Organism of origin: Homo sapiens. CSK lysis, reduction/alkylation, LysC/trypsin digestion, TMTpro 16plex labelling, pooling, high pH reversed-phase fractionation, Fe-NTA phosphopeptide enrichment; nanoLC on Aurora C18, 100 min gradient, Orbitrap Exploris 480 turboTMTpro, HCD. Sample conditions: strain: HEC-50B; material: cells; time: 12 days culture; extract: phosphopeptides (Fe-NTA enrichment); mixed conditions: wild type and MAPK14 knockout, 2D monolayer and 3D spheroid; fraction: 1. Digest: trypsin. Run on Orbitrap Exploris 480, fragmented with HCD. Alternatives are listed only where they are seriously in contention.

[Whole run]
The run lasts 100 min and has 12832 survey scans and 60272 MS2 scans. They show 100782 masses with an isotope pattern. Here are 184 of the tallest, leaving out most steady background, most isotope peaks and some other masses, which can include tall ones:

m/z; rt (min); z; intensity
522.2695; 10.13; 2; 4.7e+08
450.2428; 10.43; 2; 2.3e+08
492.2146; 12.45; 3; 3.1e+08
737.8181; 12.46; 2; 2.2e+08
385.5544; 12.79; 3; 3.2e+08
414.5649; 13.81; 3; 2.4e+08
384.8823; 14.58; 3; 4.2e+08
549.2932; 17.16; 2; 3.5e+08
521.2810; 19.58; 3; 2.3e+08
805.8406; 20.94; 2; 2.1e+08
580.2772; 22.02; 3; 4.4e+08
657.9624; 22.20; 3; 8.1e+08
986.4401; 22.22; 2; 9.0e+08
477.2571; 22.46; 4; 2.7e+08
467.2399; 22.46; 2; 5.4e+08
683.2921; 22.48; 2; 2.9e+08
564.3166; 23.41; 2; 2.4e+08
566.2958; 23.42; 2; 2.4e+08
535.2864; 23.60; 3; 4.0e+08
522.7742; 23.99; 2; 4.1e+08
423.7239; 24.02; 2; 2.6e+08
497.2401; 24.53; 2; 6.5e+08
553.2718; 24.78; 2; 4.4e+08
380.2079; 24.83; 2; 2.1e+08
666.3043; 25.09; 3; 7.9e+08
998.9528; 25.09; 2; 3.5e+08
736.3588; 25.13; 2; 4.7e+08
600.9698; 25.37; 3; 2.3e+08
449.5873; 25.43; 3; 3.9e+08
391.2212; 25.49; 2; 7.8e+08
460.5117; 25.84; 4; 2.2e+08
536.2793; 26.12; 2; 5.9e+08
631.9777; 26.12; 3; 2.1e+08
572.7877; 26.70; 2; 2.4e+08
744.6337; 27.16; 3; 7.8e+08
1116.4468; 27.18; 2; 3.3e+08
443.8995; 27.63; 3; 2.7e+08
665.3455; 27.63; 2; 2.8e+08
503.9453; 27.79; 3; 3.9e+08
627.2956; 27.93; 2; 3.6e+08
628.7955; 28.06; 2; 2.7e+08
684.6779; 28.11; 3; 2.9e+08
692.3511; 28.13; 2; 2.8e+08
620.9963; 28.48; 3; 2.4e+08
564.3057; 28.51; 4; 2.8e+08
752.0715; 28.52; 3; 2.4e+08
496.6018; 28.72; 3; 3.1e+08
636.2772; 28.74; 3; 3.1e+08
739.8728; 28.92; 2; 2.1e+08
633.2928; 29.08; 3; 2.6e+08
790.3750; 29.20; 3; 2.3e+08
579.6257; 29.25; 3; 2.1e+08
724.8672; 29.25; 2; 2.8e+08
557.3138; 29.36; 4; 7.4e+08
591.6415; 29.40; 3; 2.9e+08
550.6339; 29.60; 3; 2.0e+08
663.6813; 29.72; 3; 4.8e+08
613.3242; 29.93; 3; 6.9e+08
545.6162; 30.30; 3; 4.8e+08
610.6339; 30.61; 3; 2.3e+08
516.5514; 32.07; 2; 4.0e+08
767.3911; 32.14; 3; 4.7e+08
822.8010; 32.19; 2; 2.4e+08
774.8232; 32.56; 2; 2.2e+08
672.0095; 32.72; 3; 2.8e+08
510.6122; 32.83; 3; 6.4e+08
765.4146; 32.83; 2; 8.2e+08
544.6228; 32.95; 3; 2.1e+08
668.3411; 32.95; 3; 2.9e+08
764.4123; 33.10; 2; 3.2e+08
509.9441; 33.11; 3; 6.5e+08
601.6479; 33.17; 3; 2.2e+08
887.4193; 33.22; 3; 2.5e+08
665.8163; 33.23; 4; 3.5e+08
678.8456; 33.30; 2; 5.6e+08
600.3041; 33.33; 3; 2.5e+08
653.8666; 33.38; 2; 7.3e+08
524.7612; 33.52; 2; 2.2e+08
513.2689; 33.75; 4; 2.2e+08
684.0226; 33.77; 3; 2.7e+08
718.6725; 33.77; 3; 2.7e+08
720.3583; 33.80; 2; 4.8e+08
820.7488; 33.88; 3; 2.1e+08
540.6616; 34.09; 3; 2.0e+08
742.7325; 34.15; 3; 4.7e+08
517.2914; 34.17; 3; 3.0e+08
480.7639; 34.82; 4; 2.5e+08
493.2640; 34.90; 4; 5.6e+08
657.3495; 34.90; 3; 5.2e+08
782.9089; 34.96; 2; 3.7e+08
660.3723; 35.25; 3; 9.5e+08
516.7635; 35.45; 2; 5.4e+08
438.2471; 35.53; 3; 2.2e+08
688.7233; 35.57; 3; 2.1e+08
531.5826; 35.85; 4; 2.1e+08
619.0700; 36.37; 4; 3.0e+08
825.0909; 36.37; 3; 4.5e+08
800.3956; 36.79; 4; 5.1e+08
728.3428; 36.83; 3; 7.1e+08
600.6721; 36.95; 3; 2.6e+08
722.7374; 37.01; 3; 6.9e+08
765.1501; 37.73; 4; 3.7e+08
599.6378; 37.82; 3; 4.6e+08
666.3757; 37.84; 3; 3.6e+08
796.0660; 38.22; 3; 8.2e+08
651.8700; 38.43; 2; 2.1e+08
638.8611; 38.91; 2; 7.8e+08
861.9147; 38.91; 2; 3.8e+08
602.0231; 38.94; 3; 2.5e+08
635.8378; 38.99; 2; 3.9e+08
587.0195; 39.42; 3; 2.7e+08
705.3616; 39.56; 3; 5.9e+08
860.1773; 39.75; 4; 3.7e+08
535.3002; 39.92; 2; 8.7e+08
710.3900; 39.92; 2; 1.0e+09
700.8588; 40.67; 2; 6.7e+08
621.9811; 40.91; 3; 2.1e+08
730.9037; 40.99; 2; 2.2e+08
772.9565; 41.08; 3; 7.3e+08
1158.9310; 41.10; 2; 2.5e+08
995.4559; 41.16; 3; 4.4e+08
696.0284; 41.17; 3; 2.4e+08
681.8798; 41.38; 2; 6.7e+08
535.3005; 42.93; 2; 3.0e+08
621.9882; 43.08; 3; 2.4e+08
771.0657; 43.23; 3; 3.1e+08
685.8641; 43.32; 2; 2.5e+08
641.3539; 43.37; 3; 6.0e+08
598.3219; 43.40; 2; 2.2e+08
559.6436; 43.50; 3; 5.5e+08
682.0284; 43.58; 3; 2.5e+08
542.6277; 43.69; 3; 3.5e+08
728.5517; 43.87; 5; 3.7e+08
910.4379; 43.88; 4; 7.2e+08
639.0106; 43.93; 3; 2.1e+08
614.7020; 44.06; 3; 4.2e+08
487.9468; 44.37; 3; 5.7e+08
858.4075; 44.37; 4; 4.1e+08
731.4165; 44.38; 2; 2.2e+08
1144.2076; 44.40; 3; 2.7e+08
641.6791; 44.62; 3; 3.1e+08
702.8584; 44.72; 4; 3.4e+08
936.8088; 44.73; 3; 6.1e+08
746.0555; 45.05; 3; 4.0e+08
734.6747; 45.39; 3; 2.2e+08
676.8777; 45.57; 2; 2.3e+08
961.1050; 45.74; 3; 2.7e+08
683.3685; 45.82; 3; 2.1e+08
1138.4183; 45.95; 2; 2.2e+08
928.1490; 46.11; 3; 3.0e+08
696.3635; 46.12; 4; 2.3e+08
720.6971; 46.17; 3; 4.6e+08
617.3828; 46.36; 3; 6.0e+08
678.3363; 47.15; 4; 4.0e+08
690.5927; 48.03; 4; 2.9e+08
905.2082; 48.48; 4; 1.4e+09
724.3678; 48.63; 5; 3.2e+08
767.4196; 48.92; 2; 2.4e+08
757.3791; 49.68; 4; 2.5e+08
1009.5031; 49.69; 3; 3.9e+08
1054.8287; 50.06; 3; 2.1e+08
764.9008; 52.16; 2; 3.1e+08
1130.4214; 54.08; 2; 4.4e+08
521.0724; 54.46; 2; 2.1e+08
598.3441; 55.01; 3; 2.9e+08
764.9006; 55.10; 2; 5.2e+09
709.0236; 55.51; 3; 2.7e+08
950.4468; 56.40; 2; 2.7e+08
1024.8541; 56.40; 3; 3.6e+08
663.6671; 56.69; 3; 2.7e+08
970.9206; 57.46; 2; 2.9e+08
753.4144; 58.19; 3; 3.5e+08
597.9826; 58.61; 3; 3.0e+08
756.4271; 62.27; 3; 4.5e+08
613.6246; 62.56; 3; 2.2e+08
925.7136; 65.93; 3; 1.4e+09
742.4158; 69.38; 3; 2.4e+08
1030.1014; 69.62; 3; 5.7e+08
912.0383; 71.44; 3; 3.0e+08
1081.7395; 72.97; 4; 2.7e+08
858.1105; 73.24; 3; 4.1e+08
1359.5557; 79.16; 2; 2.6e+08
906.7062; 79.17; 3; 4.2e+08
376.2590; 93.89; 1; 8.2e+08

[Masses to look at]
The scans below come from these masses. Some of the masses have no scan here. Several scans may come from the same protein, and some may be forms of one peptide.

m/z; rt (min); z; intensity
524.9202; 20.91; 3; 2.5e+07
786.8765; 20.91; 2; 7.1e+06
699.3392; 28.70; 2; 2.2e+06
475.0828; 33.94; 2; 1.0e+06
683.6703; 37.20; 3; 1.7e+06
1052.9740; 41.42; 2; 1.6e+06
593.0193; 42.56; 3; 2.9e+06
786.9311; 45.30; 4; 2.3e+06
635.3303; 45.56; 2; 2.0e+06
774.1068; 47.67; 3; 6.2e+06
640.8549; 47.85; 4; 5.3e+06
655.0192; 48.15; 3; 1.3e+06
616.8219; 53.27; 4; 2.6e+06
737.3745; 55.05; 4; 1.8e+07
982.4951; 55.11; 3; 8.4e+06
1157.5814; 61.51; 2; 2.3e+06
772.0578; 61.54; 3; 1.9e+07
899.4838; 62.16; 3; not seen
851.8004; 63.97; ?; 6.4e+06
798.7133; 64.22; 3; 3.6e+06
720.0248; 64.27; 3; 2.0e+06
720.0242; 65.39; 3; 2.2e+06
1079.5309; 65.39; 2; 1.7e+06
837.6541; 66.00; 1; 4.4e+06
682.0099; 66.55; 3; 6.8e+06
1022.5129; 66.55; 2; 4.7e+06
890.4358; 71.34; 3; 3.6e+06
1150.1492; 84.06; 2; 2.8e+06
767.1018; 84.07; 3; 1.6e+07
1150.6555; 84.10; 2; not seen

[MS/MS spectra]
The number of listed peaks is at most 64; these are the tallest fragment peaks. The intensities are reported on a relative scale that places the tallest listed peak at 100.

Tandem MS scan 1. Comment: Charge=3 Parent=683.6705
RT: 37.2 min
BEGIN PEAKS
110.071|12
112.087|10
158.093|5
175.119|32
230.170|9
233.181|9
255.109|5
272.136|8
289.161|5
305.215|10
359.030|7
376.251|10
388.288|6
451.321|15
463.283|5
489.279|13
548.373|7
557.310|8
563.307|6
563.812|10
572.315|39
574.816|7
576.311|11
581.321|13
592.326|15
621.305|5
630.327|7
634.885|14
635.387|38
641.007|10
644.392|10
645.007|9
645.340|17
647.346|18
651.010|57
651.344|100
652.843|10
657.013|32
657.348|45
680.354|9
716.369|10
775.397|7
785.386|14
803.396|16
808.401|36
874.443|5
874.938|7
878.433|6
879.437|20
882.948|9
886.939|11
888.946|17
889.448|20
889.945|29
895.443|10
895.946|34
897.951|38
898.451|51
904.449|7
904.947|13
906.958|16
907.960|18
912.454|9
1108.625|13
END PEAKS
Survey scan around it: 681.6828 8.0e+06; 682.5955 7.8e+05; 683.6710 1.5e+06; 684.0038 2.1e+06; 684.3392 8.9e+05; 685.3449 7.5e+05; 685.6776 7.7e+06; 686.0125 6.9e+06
Peaks accounted for:
R-NH3 immonium: 112.09
y1-NH3: 158.09
y1: 175.12
y2-NH3: 272.14
y2: 289.16
whole tag: 305.22
b1: 376.25
b2: 463.28
y4: 489.28
y11-H3PO4(2+): 572.32
b8(2+): 574.82
y5: 576.31
b3: 592.33
y11(2+): 621.31
y6-NH3: 630.33
y6: 647.35
precursor-H3PO4(3+): 651.01
precursor-H3PO4(3+) isotope: 651.34
b10-H3PO4(2+): 652.84
y13-H3PO4(2+): 680.35
y7-H3PO4: 716.37
b13-H3PO4(2+): 775.40
y8-H3PO4: 803.40
b5: 808.40
b6: 879.44
b15-H3PO4(2+): 888.95
b15-H3PO4(2+) isotope: 889.45
b15-H3PO4(2+) 2nd isotope: 889.95
Ranked matches:
#1 [TMTpro]-ASETDALRSS[Phospho]ASSLNR (0.85)
#2 [TMTpro]-ASETDALRS[Phospho]SASSLNR (0.15)

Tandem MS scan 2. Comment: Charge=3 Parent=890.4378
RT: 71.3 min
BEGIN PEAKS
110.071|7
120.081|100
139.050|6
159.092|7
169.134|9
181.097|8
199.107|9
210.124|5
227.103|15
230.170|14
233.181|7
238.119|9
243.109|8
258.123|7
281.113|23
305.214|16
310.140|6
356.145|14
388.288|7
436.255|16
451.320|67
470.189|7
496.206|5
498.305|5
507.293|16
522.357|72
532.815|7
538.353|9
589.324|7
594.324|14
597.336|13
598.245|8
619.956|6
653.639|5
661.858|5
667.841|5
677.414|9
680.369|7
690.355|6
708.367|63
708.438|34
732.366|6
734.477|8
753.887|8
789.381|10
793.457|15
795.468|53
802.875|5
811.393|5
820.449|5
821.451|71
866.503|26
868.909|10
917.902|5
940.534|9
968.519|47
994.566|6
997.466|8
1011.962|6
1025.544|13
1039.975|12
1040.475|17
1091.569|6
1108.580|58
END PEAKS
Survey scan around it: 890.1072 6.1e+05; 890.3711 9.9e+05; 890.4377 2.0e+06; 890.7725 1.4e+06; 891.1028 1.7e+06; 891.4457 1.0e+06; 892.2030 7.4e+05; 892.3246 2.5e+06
Peaks accounted for:
F immonium: 120.08
W immonium: 159.09
int. PE-CO: 199.11
int. PE: 227.10
int. NQ: 243.11
int. WA: 258.12
whole tag: 305.21
int. PEE: 356.15
b1: 436.26
y1: 451.32
int. PEEN: 470.19
b2: 507.29
y2: 522.36
b3: 594.32
int. PEENQ: 598.25
a4: 680.37
b4-H2O: 690.36
b4: 708.37
y3: 708.44
a5: 793.46
y4: 795.47
b5: 821.45
y5: 866.50
b6: 968.52
y6: 994.57
b7: 1025.54
b8-H3PO4: 1108.58
Ranked matches:
#1 [TMTpro]-MASNIFGT[Phospho]PEENQASWAK[TMTpro] (0.99)

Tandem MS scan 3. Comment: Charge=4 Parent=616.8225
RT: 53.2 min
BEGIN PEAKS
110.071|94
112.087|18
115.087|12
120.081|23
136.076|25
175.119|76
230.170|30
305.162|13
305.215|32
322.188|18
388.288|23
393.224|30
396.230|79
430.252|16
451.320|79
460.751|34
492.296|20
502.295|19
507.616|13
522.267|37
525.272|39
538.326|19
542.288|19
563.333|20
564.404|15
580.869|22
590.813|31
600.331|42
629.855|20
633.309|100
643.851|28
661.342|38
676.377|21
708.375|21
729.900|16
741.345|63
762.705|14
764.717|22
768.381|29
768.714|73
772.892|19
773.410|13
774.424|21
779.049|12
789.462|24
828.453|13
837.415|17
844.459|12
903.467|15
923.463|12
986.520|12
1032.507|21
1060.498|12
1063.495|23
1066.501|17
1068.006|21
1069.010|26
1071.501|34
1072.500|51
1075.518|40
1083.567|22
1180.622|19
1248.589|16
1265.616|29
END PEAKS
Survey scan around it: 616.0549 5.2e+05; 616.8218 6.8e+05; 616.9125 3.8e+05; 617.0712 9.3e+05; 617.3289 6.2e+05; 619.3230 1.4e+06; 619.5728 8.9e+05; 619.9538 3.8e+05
Peaks accounted for:
R-NH3 immonium: 112.09
F immonium: 120.08
y1: 175.12
y2-NH3: 305.16
whole tag: 305.22
y2: 322.19
y3: 393.22
y6(2+): 396.23
y7(2+): 460.75
b3(2+): 492.30
y4: 522.27
y8(2+): 525.27
b5(2+): 600.33
y10(2+): 633.31
b6(2+): 643.85
y5-NH3: 661.34
b7(2+): 708.38
y12(2+): 741.35
b8(2+): 772.89
y6-NH3: 774.42
b9(2+): 837.42
y7-NH3: 903.47
y8-NH3: 1032.51
y10-NH3: 1248.59
y10: 1265.62
Ranked matches:
#1 [TMTpro]-MK[TMTpro]DTDSEEEIREAFR (0.99)

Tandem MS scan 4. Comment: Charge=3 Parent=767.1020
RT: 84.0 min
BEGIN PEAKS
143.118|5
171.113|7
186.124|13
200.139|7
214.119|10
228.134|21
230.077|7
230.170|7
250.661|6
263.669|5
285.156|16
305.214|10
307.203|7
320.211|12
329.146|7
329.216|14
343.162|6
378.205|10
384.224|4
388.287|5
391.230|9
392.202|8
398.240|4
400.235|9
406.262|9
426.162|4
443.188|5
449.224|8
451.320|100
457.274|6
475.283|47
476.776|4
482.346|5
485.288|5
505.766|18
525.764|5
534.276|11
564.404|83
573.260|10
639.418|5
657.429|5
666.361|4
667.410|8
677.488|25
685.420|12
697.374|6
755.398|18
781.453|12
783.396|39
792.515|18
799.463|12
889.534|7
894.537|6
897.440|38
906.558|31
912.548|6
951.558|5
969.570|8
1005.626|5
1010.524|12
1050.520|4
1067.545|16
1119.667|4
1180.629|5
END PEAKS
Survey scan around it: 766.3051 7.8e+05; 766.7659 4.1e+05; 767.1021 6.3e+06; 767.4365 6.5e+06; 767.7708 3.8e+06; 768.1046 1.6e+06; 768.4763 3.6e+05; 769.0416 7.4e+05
Peaks accounted for:
int. LG-CO: 143.12
int. LG: 171.11
int. NV-CO: 186.12
int. IN-CO: 200.14
int. NV: 214.12
int. IN: 228.13
int. ND: 230.08
int. NLG: 285.16
whole tag: 305.21
int. VND: 329.15
int. NDL: 343.16
int. GLNV: 384.22
int. INLG: 398.24
b1: 406.26
int. NVND: 443.19
y1: 451.32
b2-H3PO4: 475.28
y2: 564.40
b2: 573.26
y3: 677.49
b4-H3PO4: 685.42
a4: 755.40
b4: 783.40
y4: 792.52
b5-H3PO4: 799.46
y5-NH3: 889.53
b5: 897.44
y5: 906.56
b6-H3PO4: 912.55
b7-H3PO4: 969.57
y6: 1005.63
b6: 1010.52
b7-NH3: 1050.52
b7: 1067.55
y7: 1119.67
b8: 1180.63
Ranked matches:
#1 [TMTpro]-TS[Phospho]PINLGLNVNDLLK[TMTpro] (0.99)

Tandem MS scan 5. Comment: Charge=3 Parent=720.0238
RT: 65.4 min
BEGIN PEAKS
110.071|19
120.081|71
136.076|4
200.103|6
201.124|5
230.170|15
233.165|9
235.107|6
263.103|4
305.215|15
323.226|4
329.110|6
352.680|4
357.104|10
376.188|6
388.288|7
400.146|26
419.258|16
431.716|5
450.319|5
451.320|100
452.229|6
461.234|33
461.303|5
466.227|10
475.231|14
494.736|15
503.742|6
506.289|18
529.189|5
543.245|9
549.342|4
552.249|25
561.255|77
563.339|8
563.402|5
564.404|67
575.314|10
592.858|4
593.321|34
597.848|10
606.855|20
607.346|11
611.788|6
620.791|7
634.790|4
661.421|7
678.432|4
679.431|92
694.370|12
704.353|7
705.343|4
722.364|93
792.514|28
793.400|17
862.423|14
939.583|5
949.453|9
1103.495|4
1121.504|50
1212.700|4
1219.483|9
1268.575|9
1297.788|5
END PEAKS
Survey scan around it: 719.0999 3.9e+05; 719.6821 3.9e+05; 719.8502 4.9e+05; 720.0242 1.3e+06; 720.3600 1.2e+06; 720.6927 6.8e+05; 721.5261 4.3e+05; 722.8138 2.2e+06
Peaks accounted for:
F immonium: 120.08
int. DF-CO: 235.11
int. DF: 263.10
whole tag: 305.22
int. DFL: 376.19
b1: 419.26
y1: 451.32
b2: 506.29
y2: 564.40
b3-H2O: 575.31
b3: 593.32
y3-H2O: 661.42
y3: 679.43
a4: 694.37
b4-H2O: 704.35
b4-NH3: 705.34
b4: 722.36
y4: 792.51
b5: 793.40
b6-H3PO4: 862.42
y5: 939.58
b7-H3PO4: 949.45
b9-H3PO4: 1121.50
b9: 1219.48
b10-H3PO4: 1268.58
Ranked matches:
#1 [TMTpro]-NSSEAS[Phospho]SGDFLDLK[TMTpro] (0.95)

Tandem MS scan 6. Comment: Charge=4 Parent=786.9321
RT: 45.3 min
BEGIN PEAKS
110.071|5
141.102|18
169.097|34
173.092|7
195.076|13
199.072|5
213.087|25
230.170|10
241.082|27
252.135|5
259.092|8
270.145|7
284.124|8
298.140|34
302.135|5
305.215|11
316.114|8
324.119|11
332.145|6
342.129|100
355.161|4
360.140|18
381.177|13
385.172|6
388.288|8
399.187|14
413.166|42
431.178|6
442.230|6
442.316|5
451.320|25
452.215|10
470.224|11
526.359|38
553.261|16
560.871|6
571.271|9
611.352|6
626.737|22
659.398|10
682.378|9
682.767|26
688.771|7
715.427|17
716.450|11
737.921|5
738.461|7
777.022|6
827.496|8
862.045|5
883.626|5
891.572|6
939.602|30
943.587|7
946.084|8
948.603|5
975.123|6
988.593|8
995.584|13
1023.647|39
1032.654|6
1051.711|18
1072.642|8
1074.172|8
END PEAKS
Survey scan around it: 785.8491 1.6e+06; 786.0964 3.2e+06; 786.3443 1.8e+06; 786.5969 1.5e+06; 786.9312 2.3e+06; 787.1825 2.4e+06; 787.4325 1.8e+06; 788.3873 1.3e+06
Peaks accounted for:
int. AP-CO: 141.10
int. AP: 169.10
int. TA: 173.09
b2-H2O: 241.08
int. TAP-H2O: 252.14
b2: 259.09
int. TAP: 270.15
int. ETA-H2O: 284.12
int. PAE: 298.14
int. ETA: 302.14
whole tag: 305.22
a3: 332.15
b3-H2O: 342.13
b3: 360.14
int. ETAP: 399.19
b4-H2O: 413.17
b4: 431.18
y2(2+): 442.32
y1: 451.32
int. PAETA: 470.22
y4(2+): 526.36
y5-H3PO4(2+): 560.87
int. PAETAT: 571.27
y9(3+): 659.40
y11(3+): 715.43
y6-H3PO4(2+): 777.02
y2: 883.63
y9-H3PO4(2+): 939.60
y10-H3PO4(2+): 975.12
y9(2+): 988.59
y11-H3PO4(2+): 1023.65
y4: 1051.71
y11(2+): 1072.64
y12-H3PO4(2+): 1074.17
Ranked matches:
#1 [Acetyl]-SETAPAETATPAPVEK[TMTpro]S[Phospho]PAK[TMTpro]K[TMTpro] (0.99)

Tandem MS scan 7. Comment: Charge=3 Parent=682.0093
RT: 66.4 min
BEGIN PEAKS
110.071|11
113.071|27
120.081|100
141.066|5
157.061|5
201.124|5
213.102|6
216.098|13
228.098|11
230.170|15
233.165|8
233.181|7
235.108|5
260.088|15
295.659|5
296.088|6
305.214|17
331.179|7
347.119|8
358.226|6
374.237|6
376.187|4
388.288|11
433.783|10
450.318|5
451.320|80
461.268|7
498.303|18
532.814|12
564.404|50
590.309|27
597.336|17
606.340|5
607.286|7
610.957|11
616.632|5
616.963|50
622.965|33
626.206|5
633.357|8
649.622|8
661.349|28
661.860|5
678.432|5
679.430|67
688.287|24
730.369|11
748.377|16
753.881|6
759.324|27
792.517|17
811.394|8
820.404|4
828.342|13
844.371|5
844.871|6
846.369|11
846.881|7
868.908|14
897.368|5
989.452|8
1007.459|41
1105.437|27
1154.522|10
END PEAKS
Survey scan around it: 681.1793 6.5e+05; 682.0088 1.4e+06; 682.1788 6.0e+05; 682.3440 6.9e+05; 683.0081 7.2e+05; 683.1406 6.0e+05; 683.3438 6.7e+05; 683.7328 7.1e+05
Against scan 5, the neutral mass is about 114.04 Da lighter. Recurring here: scan 5's y1, y2, y3 and y4. Moved by the same mass: that scan's b9 to 1105.44 (b8 here).
Peaks accounted for:
F immonium: 120.08
int. SGD: 260.09
whole tag: 305.21
int. SSGD: 347.12
int. DFL: 376.19
y1: 451.32
b2-H3PO4: 461.27
y2: 564.40
b3-H3PO4: 590.31
b4-H3PO4: 661.35
y3: 679.43
b3: 688.29
b5-H3PO4: 748.38
b4: 759.32
y4: 792.52
b5-H2O: 828.34
b8-H3PO4: 1007.46
b8: 1105.44
b9-H3PO4: 1154.52
Ranked matches:
#1 [TMTpro]-S[Phospho]SEASSGDFLDLK[TMTpro] (0.80)
#2 [TMTpro]-SS[Phospho]EASSGDFLDLK[TMTpro] (0.20)

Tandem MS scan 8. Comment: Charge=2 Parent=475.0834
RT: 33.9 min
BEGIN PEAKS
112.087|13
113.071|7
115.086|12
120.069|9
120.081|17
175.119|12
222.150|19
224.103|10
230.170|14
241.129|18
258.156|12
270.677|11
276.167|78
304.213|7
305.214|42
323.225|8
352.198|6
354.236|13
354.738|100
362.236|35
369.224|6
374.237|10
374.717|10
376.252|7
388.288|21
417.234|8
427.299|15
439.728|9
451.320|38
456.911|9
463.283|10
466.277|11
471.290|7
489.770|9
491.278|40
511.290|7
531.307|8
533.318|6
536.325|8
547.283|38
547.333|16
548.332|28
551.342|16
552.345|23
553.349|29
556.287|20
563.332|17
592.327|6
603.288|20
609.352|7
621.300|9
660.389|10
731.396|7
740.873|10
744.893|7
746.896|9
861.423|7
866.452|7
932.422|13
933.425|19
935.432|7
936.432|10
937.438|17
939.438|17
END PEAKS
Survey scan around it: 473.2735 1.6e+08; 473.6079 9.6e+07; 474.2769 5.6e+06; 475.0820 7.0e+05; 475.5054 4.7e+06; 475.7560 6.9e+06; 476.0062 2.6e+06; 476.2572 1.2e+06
Peaks accounted for: no assignments
Ranked matches: no confident match

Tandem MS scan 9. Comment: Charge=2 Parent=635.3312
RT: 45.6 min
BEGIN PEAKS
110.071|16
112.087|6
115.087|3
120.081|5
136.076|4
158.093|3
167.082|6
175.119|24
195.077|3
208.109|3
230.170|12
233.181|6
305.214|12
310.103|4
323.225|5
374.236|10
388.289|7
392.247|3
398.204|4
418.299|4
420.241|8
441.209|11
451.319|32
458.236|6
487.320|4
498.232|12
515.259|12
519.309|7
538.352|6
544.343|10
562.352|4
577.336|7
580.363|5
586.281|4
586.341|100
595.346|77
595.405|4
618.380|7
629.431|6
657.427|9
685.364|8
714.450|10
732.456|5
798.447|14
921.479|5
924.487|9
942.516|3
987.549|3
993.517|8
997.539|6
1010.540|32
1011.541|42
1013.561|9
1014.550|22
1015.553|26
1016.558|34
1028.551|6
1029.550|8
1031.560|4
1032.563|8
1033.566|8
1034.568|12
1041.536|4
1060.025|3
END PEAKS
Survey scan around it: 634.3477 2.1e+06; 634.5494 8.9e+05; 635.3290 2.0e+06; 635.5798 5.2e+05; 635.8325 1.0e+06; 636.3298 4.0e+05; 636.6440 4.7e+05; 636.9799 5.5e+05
Peaks accounted for:
R-NH3 immonium: 112.09
y1-NH3: 158.09
y1: 175.12
whole tag: 305.21
y4-NH3: 441.21
y4: 458.24
b2-H3PO4: 487.32
y5-NH3: 498.23
y5: 515.26
b3-H3PO4: 544.34
precursor-H3PO4(2+): 586.34
b4-H3PO4: 657.43
y7: 685.36
b5-H3PO4: 714.45
y8: 798.45
Ranked matches:
#1 [TMTpro]-S[Phospho]LGLGPGER (0.99)

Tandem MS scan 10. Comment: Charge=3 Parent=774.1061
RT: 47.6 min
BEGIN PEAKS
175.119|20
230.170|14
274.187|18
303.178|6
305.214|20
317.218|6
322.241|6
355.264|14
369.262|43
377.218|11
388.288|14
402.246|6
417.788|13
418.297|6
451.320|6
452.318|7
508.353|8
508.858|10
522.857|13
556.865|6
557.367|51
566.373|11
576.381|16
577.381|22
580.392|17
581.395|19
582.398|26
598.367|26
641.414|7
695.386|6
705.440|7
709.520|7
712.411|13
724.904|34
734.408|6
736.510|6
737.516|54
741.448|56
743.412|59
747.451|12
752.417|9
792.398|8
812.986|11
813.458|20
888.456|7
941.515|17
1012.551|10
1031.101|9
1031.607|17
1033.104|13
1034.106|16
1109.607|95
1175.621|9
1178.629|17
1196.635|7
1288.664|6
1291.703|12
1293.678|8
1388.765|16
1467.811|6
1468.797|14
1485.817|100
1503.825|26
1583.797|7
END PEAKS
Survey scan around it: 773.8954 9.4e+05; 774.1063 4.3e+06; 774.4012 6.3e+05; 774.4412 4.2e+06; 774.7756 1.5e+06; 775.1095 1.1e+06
Peaks accounted for:
y1: 175.12
y2: 303.18
whole tag: 305.21
b1(2+): 369.26
y3: 402.25
b2(2+): 417.79
b4(2+): 522.86
b5-H3PO4(2+): 557.37
y5: 598.37
b7-H3PO4(2+): 641.41
y6-NH3: 695.39
b8-H3PO4(2+): 705.44
a1: 709.52
y6: 712.41
b1: 737.52
precursor-H3PO4(3+): 741.45
y14-H3PO4(2+): 743.41
y14(2+): 792.40
b10-H3PO4(2+): 812.99
y7: 813.46
y8: 941.52
y9: 1012.55
y10: 1109.61
y11-H3PO4: 1178.63
y12-H3PO4: 1291.70
y13-H3PO4: 1388.77
y14-H3PO4: 1485.82
y14: 1583.80
Ranked matches:
#1 [TMTpro]-K[TMTpro]PPLS[Phospho]PAQTNPVVQR (0.99)

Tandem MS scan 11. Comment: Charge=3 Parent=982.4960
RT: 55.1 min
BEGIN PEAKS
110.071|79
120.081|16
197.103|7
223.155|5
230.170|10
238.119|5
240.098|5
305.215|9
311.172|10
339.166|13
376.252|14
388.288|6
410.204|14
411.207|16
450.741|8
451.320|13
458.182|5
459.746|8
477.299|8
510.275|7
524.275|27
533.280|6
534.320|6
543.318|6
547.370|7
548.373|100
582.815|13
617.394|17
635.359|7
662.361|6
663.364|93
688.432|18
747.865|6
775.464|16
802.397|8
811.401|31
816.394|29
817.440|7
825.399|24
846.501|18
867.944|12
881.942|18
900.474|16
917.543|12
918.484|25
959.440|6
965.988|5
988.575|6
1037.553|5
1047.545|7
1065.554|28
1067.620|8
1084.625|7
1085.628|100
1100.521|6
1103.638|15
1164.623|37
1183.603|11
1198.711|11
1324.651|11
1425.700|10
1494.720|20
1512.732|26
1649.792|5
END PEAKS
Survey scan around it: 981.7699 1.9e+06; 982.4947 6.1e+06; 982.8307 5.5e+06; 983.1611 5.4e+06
Peaks accounted for:
H immonium: 110.07
F immonium: 120.08
whole tag: 305.22
int. PAAA: 311.17
b1: 376.25
y1: 451.32
b2: 477.30
b3: 534.32
y9-H3PO4(2+): 543.32
y2: 548.37
y3-H3PO4: 617.39
b4: 663.36
y4-H3PO4: 688.43
y5-H3PO4: 775.46
b13-H2O(2+): 816.39
b6: 817.44
b13(2+): 825.40
y6-H3PO4: 846.50
b14(2+): 881.94
b7-H2O: 900.47
y7-H3PO4: 917.54
b7: 918.48
b16(2+): 965.99
y8-H3PO4: 988.58
a8: 1037.55
b8-H2O: 1047.55
b8: 1065.55
y9-H3PO4: 1085.63
b9: 1164.62
y9: 1183.60
y10-H3PO4: 1198.71
b10: 1324.65
b11: 1425.70
b12-H2O: 1494.72
b12: 1512.73
b13: 1649.79
Ranked matches:
#1 [TMTpro]-ATGEPGTFVC[Carbamidomethyl]TSHLPAAASAS[Phospho]PK[TMTpro] (0.99)

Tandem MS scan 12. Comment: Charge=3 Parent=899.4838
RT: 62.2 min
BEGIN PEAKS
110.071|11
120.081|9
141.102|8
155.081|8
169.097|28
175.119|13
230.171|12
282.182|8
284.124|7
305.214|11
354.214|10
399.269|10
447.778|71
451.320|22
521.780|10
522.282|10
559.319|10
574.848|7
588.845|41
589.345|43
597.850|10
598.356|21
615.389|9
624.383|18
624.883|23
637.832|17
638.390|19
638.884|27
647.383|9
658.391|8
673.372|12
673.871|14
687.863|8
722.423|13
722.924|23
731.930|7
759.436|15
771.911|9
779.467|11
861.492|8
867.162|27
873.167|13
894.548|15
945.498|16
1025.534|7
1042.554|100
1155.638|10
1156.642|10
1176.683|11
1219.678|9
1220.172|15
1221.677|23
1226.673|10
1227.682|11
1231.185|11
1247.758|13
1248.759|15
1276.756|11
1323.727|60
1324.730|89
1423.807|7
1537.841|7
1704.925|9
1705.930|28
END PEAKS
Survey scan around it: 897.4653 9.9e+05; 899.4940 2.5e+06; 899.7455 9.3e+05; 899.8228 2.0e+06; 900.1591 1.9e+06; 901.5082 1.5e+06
Peaks accounted for:
int. PA-CO: 141.10
int. PG: 155.08
int. PA: 169.10
y1: 175.12
int. PAL: 282.18
int. PGE: 284.12
whole tag: 305.21
y3-NH3: 354.21
b6-H3PO4(2+): 447.78
y10(2+): 521.78
y10(2+) isotope: 522.28
y5: 559.32
b9-H3PO4(2+): 588.85
b9-H3PO4(2+) isotope: 589.35
b3: 615.39
b9(2+): 637.83
y6: 658.39
b12-H3PO4(2+): 722.42
y7: 759.44
b6-H3PO4: 894.55
y9: 945.50
y10-NH3: 1025.53
y10: 1042.55
y11: 1155.64
y11 isotope: 1156.64
b9-H3PO4: 1176.68
y12: 1226.67
y12 isotope: 1227.68
y13: 1323.73
y13 isotope: 1324.73
y17: 1704.93
Ranked matches:
#1 [TMTpro]-PGRPLS[Phospho]PANVPALPGETVTSPVR (0.99)

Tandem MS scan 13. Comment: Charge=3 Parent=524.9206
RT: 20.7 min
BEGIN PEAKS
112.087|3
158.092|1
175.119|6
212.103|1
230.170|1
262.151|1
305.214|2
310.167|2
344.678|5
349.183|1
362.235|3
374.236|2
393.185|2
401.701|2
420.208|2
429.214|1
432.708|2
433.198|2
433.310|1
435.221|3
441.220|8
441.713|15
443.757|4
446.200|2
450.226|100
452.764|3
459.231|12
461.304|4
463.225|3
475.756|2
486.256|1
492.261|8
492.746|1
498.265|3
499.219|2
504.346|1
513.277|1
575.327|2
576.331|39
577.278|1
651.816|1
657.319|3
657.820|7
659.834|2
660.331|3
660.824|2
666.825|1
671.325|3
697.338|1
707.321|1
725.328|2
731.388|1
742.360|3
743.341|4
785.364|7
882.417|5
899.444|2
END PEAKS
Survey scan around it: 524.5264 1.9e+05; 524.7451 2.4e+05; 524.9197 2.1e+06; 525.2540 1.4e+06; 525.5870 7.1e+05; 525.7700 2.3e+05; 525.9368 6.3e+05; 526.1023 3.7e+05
Peaks accounted for:
R-NH3 immonium: 112.09
y1-NH3: 158.09
y1: 175.12
int. PN: 212.10
y2: 262.15
whole tag: 305.21
y5(2+): 310.17
y6-H3PO4(2+): 344.68
y3: 349.18
b1: 362.24
y7-H3PO4(2+): 401.70
a2: 433.31
y4-NH3: 446.20
y8-H3PO4(2+): 450.23
b2: 461.30
y4: 463.23
precursor-H3PO4(3+): 492.26
y8(2+): 499.22
b3: 576.33
y8-H3PO4: 899.44
Ranked matches:
#1 [TMTpro]-GVDPNS[Phospho]RNSSR (0.99)

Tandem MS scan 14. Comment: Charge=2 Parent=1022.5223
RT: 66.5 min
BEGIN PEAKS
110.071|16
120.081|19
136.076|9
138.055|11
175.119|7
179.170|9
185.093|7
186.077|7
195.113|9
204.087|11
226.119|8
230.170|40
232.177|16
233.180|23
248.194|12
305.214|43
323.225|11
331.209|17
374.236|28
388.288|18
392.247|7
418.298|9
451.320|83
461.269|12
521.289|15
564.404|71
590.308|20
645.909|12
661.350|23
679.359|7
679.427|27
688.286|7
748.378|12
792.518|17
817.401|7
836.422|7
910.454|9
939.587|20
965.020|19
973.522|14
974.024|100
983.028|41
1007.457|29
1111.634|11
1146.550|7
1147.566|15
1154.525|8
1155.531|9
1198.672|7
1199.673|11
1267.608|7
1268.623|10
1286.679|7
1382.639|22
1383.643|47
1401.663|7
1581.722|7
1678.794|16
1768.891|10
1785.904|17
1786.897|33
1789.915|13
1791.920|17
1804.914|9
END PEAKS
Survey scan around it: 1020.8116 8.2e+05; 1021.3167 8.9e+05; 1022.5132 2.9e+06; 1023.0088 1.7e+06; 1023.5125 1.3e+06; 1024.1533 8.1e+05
Compared with scan 5, this peptide measures about 114.02 Da lighter. Shared peaks include that scan's y1, y2, y3, y4 and y5.
Peaks accounted for:
F immonium: 120.08
whole tag: 305.21
b1: 392.25
y1: 451.32
b2-H3PO4: 461.27
y2: 564.40
b3-H3PO4: 590.31
b4-H3PO4: 661.35
y3: 679.43
b3: 688.29
b5-H3PO4: 748.38
y4: 792.52
y5: 939.59
precursor-H3PO4(2+): 973.52
b8-H3PO4: 1007.46
y7: 1111.63
b9-H3PO4: 1154.53
b9-H3PO4 isotope: 1155.53
y8: 1198.67
b10-H3PO4: 1267.61
b10-H3PO4 isotope: 1268.62
b11-H3PO4: 1382.64
Ranked matches:
#1 [TMTpro]-SS[Phospho]EASSGDFLDLK[TMTpro] (0.70)
#2 [TMTpro]-S[Phospho]SEASSGDFLDLK[TMTpro] (0.15)

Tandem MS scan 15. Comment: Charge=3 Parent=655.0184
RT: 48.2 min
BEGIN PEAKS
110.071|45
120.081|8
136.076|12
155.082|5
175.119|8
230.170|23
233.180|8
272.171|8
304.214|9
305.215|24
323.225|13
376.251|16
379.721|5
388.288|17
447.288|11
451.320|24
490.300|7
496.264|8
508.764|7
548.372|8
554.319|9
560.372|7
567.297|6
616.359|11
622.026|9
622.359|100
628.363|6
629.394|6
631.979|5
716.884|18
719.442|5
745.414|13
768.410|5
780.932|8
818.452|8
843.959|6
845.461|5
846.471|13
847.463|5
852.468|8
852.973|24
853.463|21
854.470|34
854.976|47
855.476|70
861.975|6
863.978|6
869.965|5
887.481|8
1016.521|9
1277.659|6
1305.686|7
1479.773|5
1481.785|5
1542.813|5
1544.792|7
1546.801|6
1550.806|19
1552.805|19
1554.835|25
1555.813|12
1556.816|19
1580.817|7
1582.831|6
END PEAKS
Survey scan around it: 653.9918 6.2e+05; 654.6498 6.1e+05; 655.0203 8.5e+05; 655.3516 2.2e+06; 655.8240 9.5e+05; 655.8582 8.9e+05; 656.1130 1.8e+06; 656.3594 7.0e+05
Peaks accounted for:
y2(2+): 304.21
whole tag: 305.22
b1: 376.25
b2: 447.29
y1: 451.32
y6(2+): 554.32
b3: 560.37
precursor-H3PO4(3+): 622.36
b4-H3PO4: 629.39
y3-NH3: 719.44
y10-H3PO4(2+): 745.41
b6-H3PO4: 887.48
b7-H3PO4: 1016.52
y8-H3PO4: 1305.69
Ranked matches:
#1 [TMTpro]-AALS[Phospho]EEELERK[TMTpro] (0.99)

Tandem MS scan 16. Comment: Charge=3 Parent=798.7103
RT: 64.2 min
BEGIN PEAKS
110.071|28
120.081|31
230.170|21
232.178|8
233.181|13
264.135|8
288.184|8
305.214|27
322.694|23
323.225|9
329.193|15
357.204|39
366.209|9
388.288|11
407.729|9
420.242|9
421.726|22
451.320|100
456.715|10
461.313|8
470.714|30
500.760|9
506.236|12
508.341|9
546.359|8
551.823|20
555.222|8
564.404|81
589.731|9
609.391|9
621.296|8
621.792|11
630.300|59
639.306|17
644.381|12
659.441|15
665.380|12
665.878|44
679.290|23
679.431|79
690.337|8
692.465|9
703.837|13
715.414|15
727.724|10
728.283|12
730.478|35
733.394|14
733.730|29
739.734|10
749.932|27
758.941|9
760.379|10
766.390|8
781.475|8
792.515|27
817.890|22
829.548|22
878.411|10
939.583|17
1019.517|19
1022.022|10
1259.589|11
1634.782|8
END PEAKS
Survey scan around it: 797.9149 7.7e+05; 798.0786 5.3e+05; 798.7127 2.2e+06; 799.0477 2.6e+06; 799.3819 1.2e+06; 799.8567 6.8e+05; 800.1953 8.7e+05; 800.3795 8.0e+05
Against scan 5, the neutral mass is about 236.06 Da heavier. The peaks in common include scan 5's y1, y2, y3, y4 and y5.
Peaks accounted for:
F immonium: 120.08
b2(2+): 288.18
whole tag: 305.21
b3-H3PO4(2+): 322.69
y1: 451.32
b1: 461.31
b5-H3PO4(2+): 470.71
b6-H3PO4(2+): 506.24
b6(2+): 555.22
y2: 564.40
b7-H2O(2+): 589.73
b3-H3PO4: 644.38
b10-H3PO4(2+): 679.29
y3: 679.43
b10(2+): 728.28
y4: 792.52
y12-H2O(2+): 817.89
y5: 939.58
Ranked matches:
#1 [TMTpro]-RNS[Phospho]S[Phospho]EASSGDFLDLK[TMTpro] (0.98)

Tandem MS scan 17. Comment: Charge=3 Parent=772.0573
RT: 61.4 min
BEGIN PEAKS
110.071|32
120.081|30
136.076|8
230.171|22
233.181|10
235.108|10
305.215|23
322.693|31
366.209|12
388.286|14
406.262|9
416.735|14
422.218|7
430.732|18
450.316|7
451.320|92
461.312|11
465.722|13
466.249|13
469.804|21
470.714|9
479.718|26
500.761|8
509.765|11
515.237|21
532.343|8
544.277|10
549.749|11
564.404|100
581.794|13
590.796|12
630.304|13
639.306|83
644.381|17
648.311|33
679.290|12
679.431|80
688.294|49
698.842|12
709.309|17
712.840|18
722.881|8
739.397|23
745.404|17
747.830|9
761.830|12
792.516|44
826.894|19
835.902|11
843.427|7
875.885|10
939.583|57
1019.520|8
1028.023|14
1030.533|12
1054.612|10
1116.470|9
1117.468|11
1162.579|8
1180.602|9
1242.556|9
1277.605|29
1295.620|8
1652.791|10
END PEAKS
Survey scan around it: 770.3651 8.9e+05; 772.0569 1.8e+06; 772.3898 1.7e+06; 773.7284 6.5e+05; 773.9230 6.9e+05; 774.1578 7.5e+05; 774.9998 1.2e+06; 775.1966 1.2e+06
Against scan 16, this peptide measures about 79.96 Da lighter. The peaks in common include scan 16's b1, y1, y2, y3, y4 and y5. Shifted by that mass, divided by the ion's charge: scan 16's b6(2+) to 515.24, b10(2+) to 688.29.
Peaks accounted for:
F immonium: 120.08
whole tag: 305.22
b3-H3PO4(2+): 322.69
b4-H3PO4(2+): 366.21
b5-H3PO4(2+): 430.73
y1: 451.32
b1: 461.31
b6-H3PO4(2+): 466.25
b5-H2O(2+): 470.71
b5(2+): 479.72
b7-H3PO4(2+): 509.77
b6(2+): 515.24
b7-H2O(2+): 549.75
y2: 564.40
b9-H3PO4(2+): 581.79
b10-H3PO4(2+): 639.31
b3-H3PO4: 644.38
b10-H2O(2+): 679.29
y3: 679.43
b10(2+): 688.29
b11-H3PO4(2+): 712.84
precursor-H3PO4(3+): 739.40
b11(2+): 761.83
y4: 792.52
b13-H3PO4(2+): 826.89
b13(2+): 875.89
y5: 939.58
y6: 1054.61
b9-H3PO4: 1162.58
b10-H3PO4: 1277.61
b13-H3PO4: 1652.79
Ranked matches:
#1 [TMTpro]-RNS[Phospho]SEASSGDFLDLK[TMTpro] (0.99)

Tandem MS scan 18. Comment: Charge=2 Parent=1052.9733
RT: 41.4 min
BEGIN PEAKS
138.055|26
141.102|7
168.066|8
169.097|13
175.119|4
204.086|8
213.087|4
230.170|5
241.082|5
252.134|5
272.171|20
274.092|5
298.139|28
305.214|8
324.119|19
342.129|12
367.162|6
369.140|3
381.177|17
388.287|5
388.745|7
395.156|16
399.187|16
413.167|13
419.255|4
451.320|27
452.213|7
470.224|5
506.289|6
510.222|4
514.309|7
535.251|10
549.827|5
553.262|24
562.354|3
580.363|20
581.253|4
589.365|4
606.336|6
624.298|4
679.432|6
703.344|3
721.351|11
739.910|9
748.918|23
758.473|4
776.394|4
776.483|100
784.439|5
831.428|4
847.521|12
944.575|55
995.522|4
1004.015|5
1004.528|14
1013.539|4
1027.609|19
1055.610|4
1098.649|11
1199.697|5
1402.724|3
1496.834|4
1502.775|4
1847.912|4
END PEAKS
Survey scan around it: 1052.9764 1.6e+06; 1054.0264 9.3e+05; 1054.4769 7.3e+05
Peaks accounted for:
int. AP-CO: 141.10
int. AP: 169.10
b2-H2O: 241.08
int. PAE: 298.14
whole tag: 305.21
b3-H3PO4: 342.13
int. PAET: 399.19
b4-H3PO4: 413.17
y1: 451.32
int. PAETA: 470.22
b5-H3PO4: 510.22
y8-H3PO4(2+): 549.83
y2-H2O: 562.35
y2: 580.36
b6-H3PO4: 581.25
y3: 679.43
y12-H3PO4(2+): 748.92
y4-H2O: 758.47
y4: 776.48
y13-H3PO4(2+): 784.44
y5: 847.52
y6: 944.58
y7-H3PO4: 1027.61
y8-H3PO4: 1098.65
y9-H3PO4: 1199.70
y12-H3PO4: 1496.83
Ranked matches:
#1 [Acetyl]-SET[Phospho]APAETAT[Phospho]PAPVEK[TMTpro] (0.50)
#2 [Acetyl]-S[Phospho]ETAPAETAT[Phospho]PAPVEK[TMTpro] (0.45)

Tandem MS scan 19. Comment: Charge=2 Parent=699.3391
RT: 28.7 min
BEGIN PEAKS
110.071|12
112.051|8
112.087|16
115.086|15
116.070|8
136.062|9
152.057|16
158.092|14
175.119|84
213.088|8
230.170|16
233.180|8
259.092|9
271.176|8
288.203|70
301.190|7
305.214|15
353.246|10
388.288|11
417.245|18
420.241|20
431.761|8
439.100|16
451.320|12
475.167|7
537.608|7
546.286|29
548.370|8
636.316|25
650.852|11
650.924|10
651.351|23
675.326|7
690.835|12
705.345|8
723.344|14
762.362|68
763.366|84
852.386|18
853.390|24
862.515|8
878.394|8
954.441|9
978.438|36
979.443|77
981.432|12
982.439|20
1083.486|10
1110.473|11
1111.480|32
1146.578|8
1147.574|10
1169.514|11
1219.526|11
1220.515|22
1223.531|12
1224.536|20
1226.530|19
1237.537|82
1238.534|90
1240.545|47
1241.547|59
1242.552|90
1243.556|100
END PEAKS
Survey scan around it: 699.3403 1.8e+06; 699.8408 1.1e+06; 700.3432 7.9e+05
Peaks accounted for:
R-NH3 immonium: 112.09
y1-NH3: 158.09
y1: 175.12
y2-NH3: 271.18
y2: 288.20
whole tag: 305.21
y3: 417.25
b1: 420.24
int. SEEE: 475.17
y4: 546.29
b3: 636.32
y5: 675.33
b4: 723.34
y6: 762.36
b5: 852.39
y8: 978.44
b6: 981.43
b7: 1110.47
Ranked matches:
#1 [TMTpro]-DTDSEEEIR (0.99)

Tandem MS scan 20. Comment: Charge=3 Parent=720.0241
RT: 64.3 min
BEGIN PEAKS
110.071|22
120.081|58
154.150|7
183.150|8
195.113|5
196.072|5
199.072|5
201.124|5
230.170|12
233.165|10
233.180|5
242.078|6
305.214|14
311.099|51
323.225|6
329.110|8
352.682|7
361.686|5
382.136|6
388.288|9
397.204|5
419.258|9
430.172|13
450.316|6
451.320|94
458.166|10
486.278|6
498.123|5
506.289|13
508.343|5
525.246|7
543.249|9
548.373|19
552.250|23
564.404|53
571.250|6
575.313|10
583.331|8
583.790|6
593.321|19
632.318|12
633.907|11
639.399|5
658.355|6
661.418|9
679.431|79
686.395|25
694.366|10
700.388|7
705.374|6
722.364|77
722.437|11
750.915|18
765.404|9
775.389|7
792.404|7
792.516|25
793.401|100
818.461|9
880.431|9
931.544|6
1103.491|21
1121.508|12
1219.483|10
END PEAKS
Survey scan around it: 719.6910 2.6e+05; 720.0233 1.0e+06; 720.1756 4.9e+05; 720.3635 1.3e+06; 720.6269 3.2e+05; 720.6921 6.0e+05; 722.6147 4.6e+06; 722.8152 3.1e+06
The same precursor as scan 5. A modification may sit on another residue here, which would move the fragments between the two sites. The peaks in common include that scan's b3, b4, b5, b9, y1, y2, y3 and y4.
Peaks accounted for:
F immonium: 120.08
whole tag: 305.21
b1: 419.26
y1: 451.32
b2: 506.29
y2: 564.40
b3-H2O: 575.31
b3: 593.32
y3-H2O: 661.42
y3: 679.43
a4: 694.37
b4: 722.36
a5: 765.40
b5-H2O: 775.39
y4: 792.52
b5: 793.40
b6: 880.43
b9-H3PO4: 1121.51
b9: 1219.48
Ranked matches:
#1 [TMTpro]-NSSEASS[Phospho]GDFLDLK[TMTpro] (0.95)

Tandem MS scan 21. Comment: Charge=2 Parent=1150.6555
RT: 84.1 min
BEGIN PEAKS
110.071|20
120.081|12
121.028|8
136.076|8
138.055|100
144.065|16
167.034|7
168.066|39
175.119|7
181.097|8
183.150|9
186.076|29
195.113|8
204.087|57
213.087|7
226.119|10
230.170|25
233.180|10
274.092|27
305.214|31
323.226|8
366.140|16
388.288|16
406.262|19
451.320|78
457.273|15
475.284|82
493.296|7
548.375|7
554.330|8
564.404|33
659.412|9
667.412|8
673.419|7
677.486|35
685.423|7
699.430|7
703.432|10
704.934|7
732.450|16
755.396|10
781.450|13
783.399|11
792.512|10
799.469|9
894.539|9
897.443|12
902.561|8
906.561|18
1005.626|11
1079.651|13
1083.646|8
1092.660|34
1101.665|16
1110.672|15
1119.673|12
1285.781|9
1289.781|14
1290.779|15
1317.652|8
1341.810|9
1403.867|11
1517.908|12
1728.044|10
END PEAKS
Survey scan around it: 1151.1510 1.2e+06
Peaks accounted for:
whole tag: 305.21
b1: 406.26
y1: 451.32
b2-H3PO4: 475.28
y2: 564.40
y3: 677.49
b4-H3PO4: 685.42
b4: 783.40
y4: 792.51
b5-H3PO4: 799.47
b5: 897.44
y5: 906.56
y6: 1005.63
y7-H2O: 1101.67
y7: 1119.67
y9: 1289.78
y9 isotope: 1290.78
Ranked matches:
#1 [TMTpro]-TS[Phospho]PINLGLNVNDLLK[TMTpro] isolated at M+1 (0.99)

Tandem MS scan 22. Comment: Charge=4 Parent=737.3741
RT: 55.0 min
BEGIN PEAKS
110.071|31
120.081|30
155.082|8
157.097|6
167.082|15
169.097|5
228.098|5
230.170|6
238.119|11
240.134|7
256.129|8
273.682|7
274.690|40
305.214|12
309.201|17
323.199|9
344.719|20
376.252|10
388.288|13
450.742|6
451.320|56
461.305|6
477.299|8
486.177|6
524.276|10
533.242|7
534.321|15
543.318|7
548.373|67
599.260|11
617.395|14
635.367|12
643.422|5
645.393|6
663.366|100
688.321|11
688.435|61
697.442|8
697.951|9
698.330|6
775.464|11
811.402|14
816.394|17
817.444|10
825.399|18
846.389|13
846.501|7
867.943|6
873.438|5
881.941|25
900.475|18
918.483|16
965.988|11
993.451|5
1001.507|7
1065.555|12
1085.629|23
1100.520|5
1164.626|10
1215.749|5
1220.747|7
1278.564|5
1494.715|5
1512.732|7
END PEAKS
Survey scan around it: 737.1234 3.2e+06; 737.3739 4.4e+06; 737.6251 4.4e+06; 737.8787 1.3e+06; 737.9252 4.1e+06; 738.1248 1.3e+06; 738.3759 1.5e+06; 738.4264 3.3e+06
Peaks accounted for:
H immonium: 110.07
F immonium: 120.08
int. PG: 155.08
int. PA: 169.10
int. PGT-H2O: 238.12
int. PAA: 240.13
int. PGT: 256.13
y2(2+): 274.69
whole tag: 305.21
y3-H3PO4(2+): 309.20
y4-H3PO4(2+): 344.72
b1: 376.25
y1: 451.32
b2: 477.30
int. C[Carbamidomethyl]TSH: 486.18
b3: 534.32
y9-H3PO4(2+): 543.32
y2: 548.37
y3-H3PO4: 617.40
a4: 635.37
b4: 663.37
y4-H3PO4: 688.44
y5-H3PO4: 775.46
b13-H2O(2+): 816.39
b6: 817.44
b13(2+): 825.40
y6-H3PO4: 846.50
y5: 873.44
b14(2+): 881.94
b7-H2O: 900.48
b7: 918.48
b16(2+): 965.99
b17(2+): 1001.51
b8: 1065.56
y9-H3PO4: 1085.63
b9: 1164.63
b12-H2O: 1494.72
b12: 1512.73
Ranked matches:
#1 [TMTpro]-ATGEPGTFVC[Carbamidomethyl]TSHLPAAASAS[Phospho]PK[TMTpro] isolated at M+1 (0.99)

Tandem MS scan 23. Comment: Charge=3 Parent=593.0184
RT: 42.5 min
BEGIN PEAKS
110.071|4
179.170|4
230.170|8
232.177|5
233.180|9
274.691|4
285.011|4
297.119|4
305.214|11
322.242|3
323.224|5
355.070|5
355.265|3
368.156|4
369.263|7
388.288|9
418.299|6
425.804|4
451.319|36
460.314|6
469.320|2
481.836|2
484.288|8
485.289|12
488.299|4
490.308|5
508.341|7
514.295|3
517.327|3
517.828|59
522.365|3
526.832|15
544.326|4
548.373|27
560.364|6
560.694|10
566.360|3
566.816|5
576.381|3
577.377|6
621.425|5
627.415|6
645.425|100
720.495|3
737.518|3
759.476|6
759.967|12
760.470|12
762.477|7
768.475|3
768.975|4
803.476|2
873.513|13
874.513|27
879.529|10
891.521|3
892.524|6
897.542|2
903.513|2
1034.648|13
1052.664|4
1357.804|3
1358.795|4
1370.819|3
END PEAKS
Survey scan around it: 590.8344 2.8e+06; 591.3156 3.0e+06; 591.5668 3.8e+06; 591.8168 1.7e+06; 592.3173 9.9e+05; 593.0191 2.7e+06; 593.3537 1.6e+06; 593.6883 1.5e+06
Peaks accounted for:
y2(2+): 274.69
whole tag: 305.21
b1(2+): 369.26
b2(2+): 425.80
y1: 451.32
b3-H3PO4(2+): 460.31
b4-H3PO4(2+): 517.83
y2: 548.37
precursor-H3PO4(3+): 560.36
precursor-H3PO4(3+) isotope: 560.69
b5-H3PO4(2+): 566.36
b4(2+): 566.82
y3-H2O: 627.42
y3: 645.43
b1: 737.52
b4-H3PO4: 1034.65
Ranked matches:
#1 [TMTpro]-K[TMTpro]LS[Phospho]DPPK[TMTpro] (0.98)

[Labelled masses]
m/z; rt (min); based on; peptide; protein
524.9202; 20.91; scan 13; [TMTpro]-GVDPNS[Phospho]RNSSR; JPT1
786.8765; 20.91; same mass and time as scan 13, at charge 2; [TMTpro]-GVDPNS[Phospho]RNSSR; JPT1
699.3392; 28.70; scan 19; [TMTpro]-DTDSEEEIR; CALM1
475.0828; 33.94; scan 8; unknown; -
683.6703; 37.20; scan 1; [TMTpro]-ASETDALRSS[Phospho]ASSLNR (site uncertain); EIF4G3
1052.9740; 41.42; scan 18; [Acetyl]-SET[Phospho]APAETAT[Phospho]PAPVEK[TMTpro] (site uncertain); H1-5
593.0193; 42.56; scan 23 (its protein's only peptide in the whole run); [TMTpro]-K[TMTpro]LS[Phospho]DPPK[TMTpro]; SMYD2 (rests on one peptide)
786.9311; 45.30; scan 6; [Acetyl]-SETAPAETATPAPVEK[TMTpro]S[Phospho]PAK[TMTpro]K[TMTpro]; H1-5
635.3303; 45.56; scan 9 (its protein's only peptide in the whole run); [TMTpro]-S[Phospho]LGLGPGER; SRBD1 (rests on one peptide)
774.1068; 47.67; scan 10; [TMTpro]-K[TMTpro]PPLS[Phospho]PAQTNPVVQR; MICALL2
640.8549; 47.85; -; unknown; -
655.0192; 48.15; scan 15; [TMTpro]-AALS[Phospho]EEELERK[TMTpro]; EIF4G3
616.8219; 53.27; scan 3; [TMTpro]-MK[TMTpro]DTDSEEEIREAFR; CALM1
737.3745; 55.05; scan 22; [TMTpro]-ATGEPGTFVC[Carbamidomethyl]TSHLPAAASAS[Phospho]PK[TMTpro] isolated at M+1; MICALL2
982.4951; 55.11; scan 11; [TMTpro]-ATGEPGTFVC[Carbamidomethyl]TSHLPAAASAS[Phospho]PK[TMTpro]; MICALL2
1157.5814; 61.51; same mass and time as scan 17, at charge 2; [TMTpro]-RNS[Phospho]SEASSGDFLDLK[TMTpro]; JPT1
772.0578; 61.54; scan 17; [TMTpro]-RNS[Phospho]SEASSGDFLDLK[TMTpro]; JPT1
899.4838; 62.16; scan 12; [TMTpro]-PGRPLS[Phospho]PANVPALPGETVTSPVR; MICALL2
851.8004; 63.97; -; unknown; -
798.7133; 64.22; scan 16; [TMTpro]-RNS[Phospho]S[Phospho]EASSGDFLDLK[TMTpro]; JPT1
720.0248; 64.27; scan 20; [TMTpro]-NSSEASS[Phospho]GDFLDLK[TMTpro]; JPT1
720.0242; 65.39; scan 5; [TMTpro]-NSSEAS[Phospho]SGDFLDLK[TMTpro]; JPT1
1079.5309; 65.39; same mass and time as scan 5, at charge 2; [TMTpro]-NSSEAS[Phospho]SGDFLDLK[TMTpro]; JPT1
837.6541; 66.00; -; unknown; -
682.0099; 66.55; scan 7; [TMTpro]-S[Phospho]SEASSGDFLDLK[TMTpro] (site uncertain); JPT1
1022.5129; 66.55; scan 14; [TMTpro]-SS[Phospho]EASSGDFLDLK[TMTpro] (site uncertain); JPT1
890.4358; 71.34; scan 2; [TMTpro]-MASNIFGT[Phospho]PEENQASWAK[TMTpro]; JPT1
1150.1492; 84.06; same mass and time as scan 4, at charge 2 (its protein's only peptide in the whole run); [TMTpro]-TS[Phospho]PINLGLNVNDLLK[TMTpro]; TOB1 (rests on one peptide)
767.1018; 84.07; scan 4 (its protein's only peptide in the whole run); [TMTpro]-TS[Phospho]PINLGLNVNDLLK[TMTpro]; TOB1 (rests on one peptide)
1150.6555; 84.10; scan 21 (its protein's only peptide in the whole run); [TMTpro]-TS[Phospho]PINLGLNVNDLLK[TMTpro] isolated at M+1; TOB1 (rests on one peptide)

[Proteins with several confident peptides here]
- Scans 1 and 15: 2 peptides of Eukaryotic translation initiation factor 4 gamma 3 (EIF4G3, O43432). These scans cover residues 1085-1100 and 1215-1225 of its 1585 residues.
- Scans 2, 5, 7, 13, 14, 16, 17 and 20: 5 peptides of Jupiter microtubule associated homolog 1 (JPT1, Q9UK76). These scans cover residues 9-19, 47-64 and 85-99 of its 154 residues.
- Scans 3 and 19: 2 peptides of Calmodulin-1 (CALM1, P0DP23). These scans cover residues 77-91 of its 149 residues.
- Scans 6 and 18: 2 peptides of Histone H1.5 (H1-5, P16401). These scans cover residues 2-22 of its 226 residues.
- Scans 10, 11, 12 and 22: 3 peptides of MICAL-like protein 2 (MICALL2, Q8IY33). These scans cover residues 149-163, 229-251 and 707-729 of its 904 residues.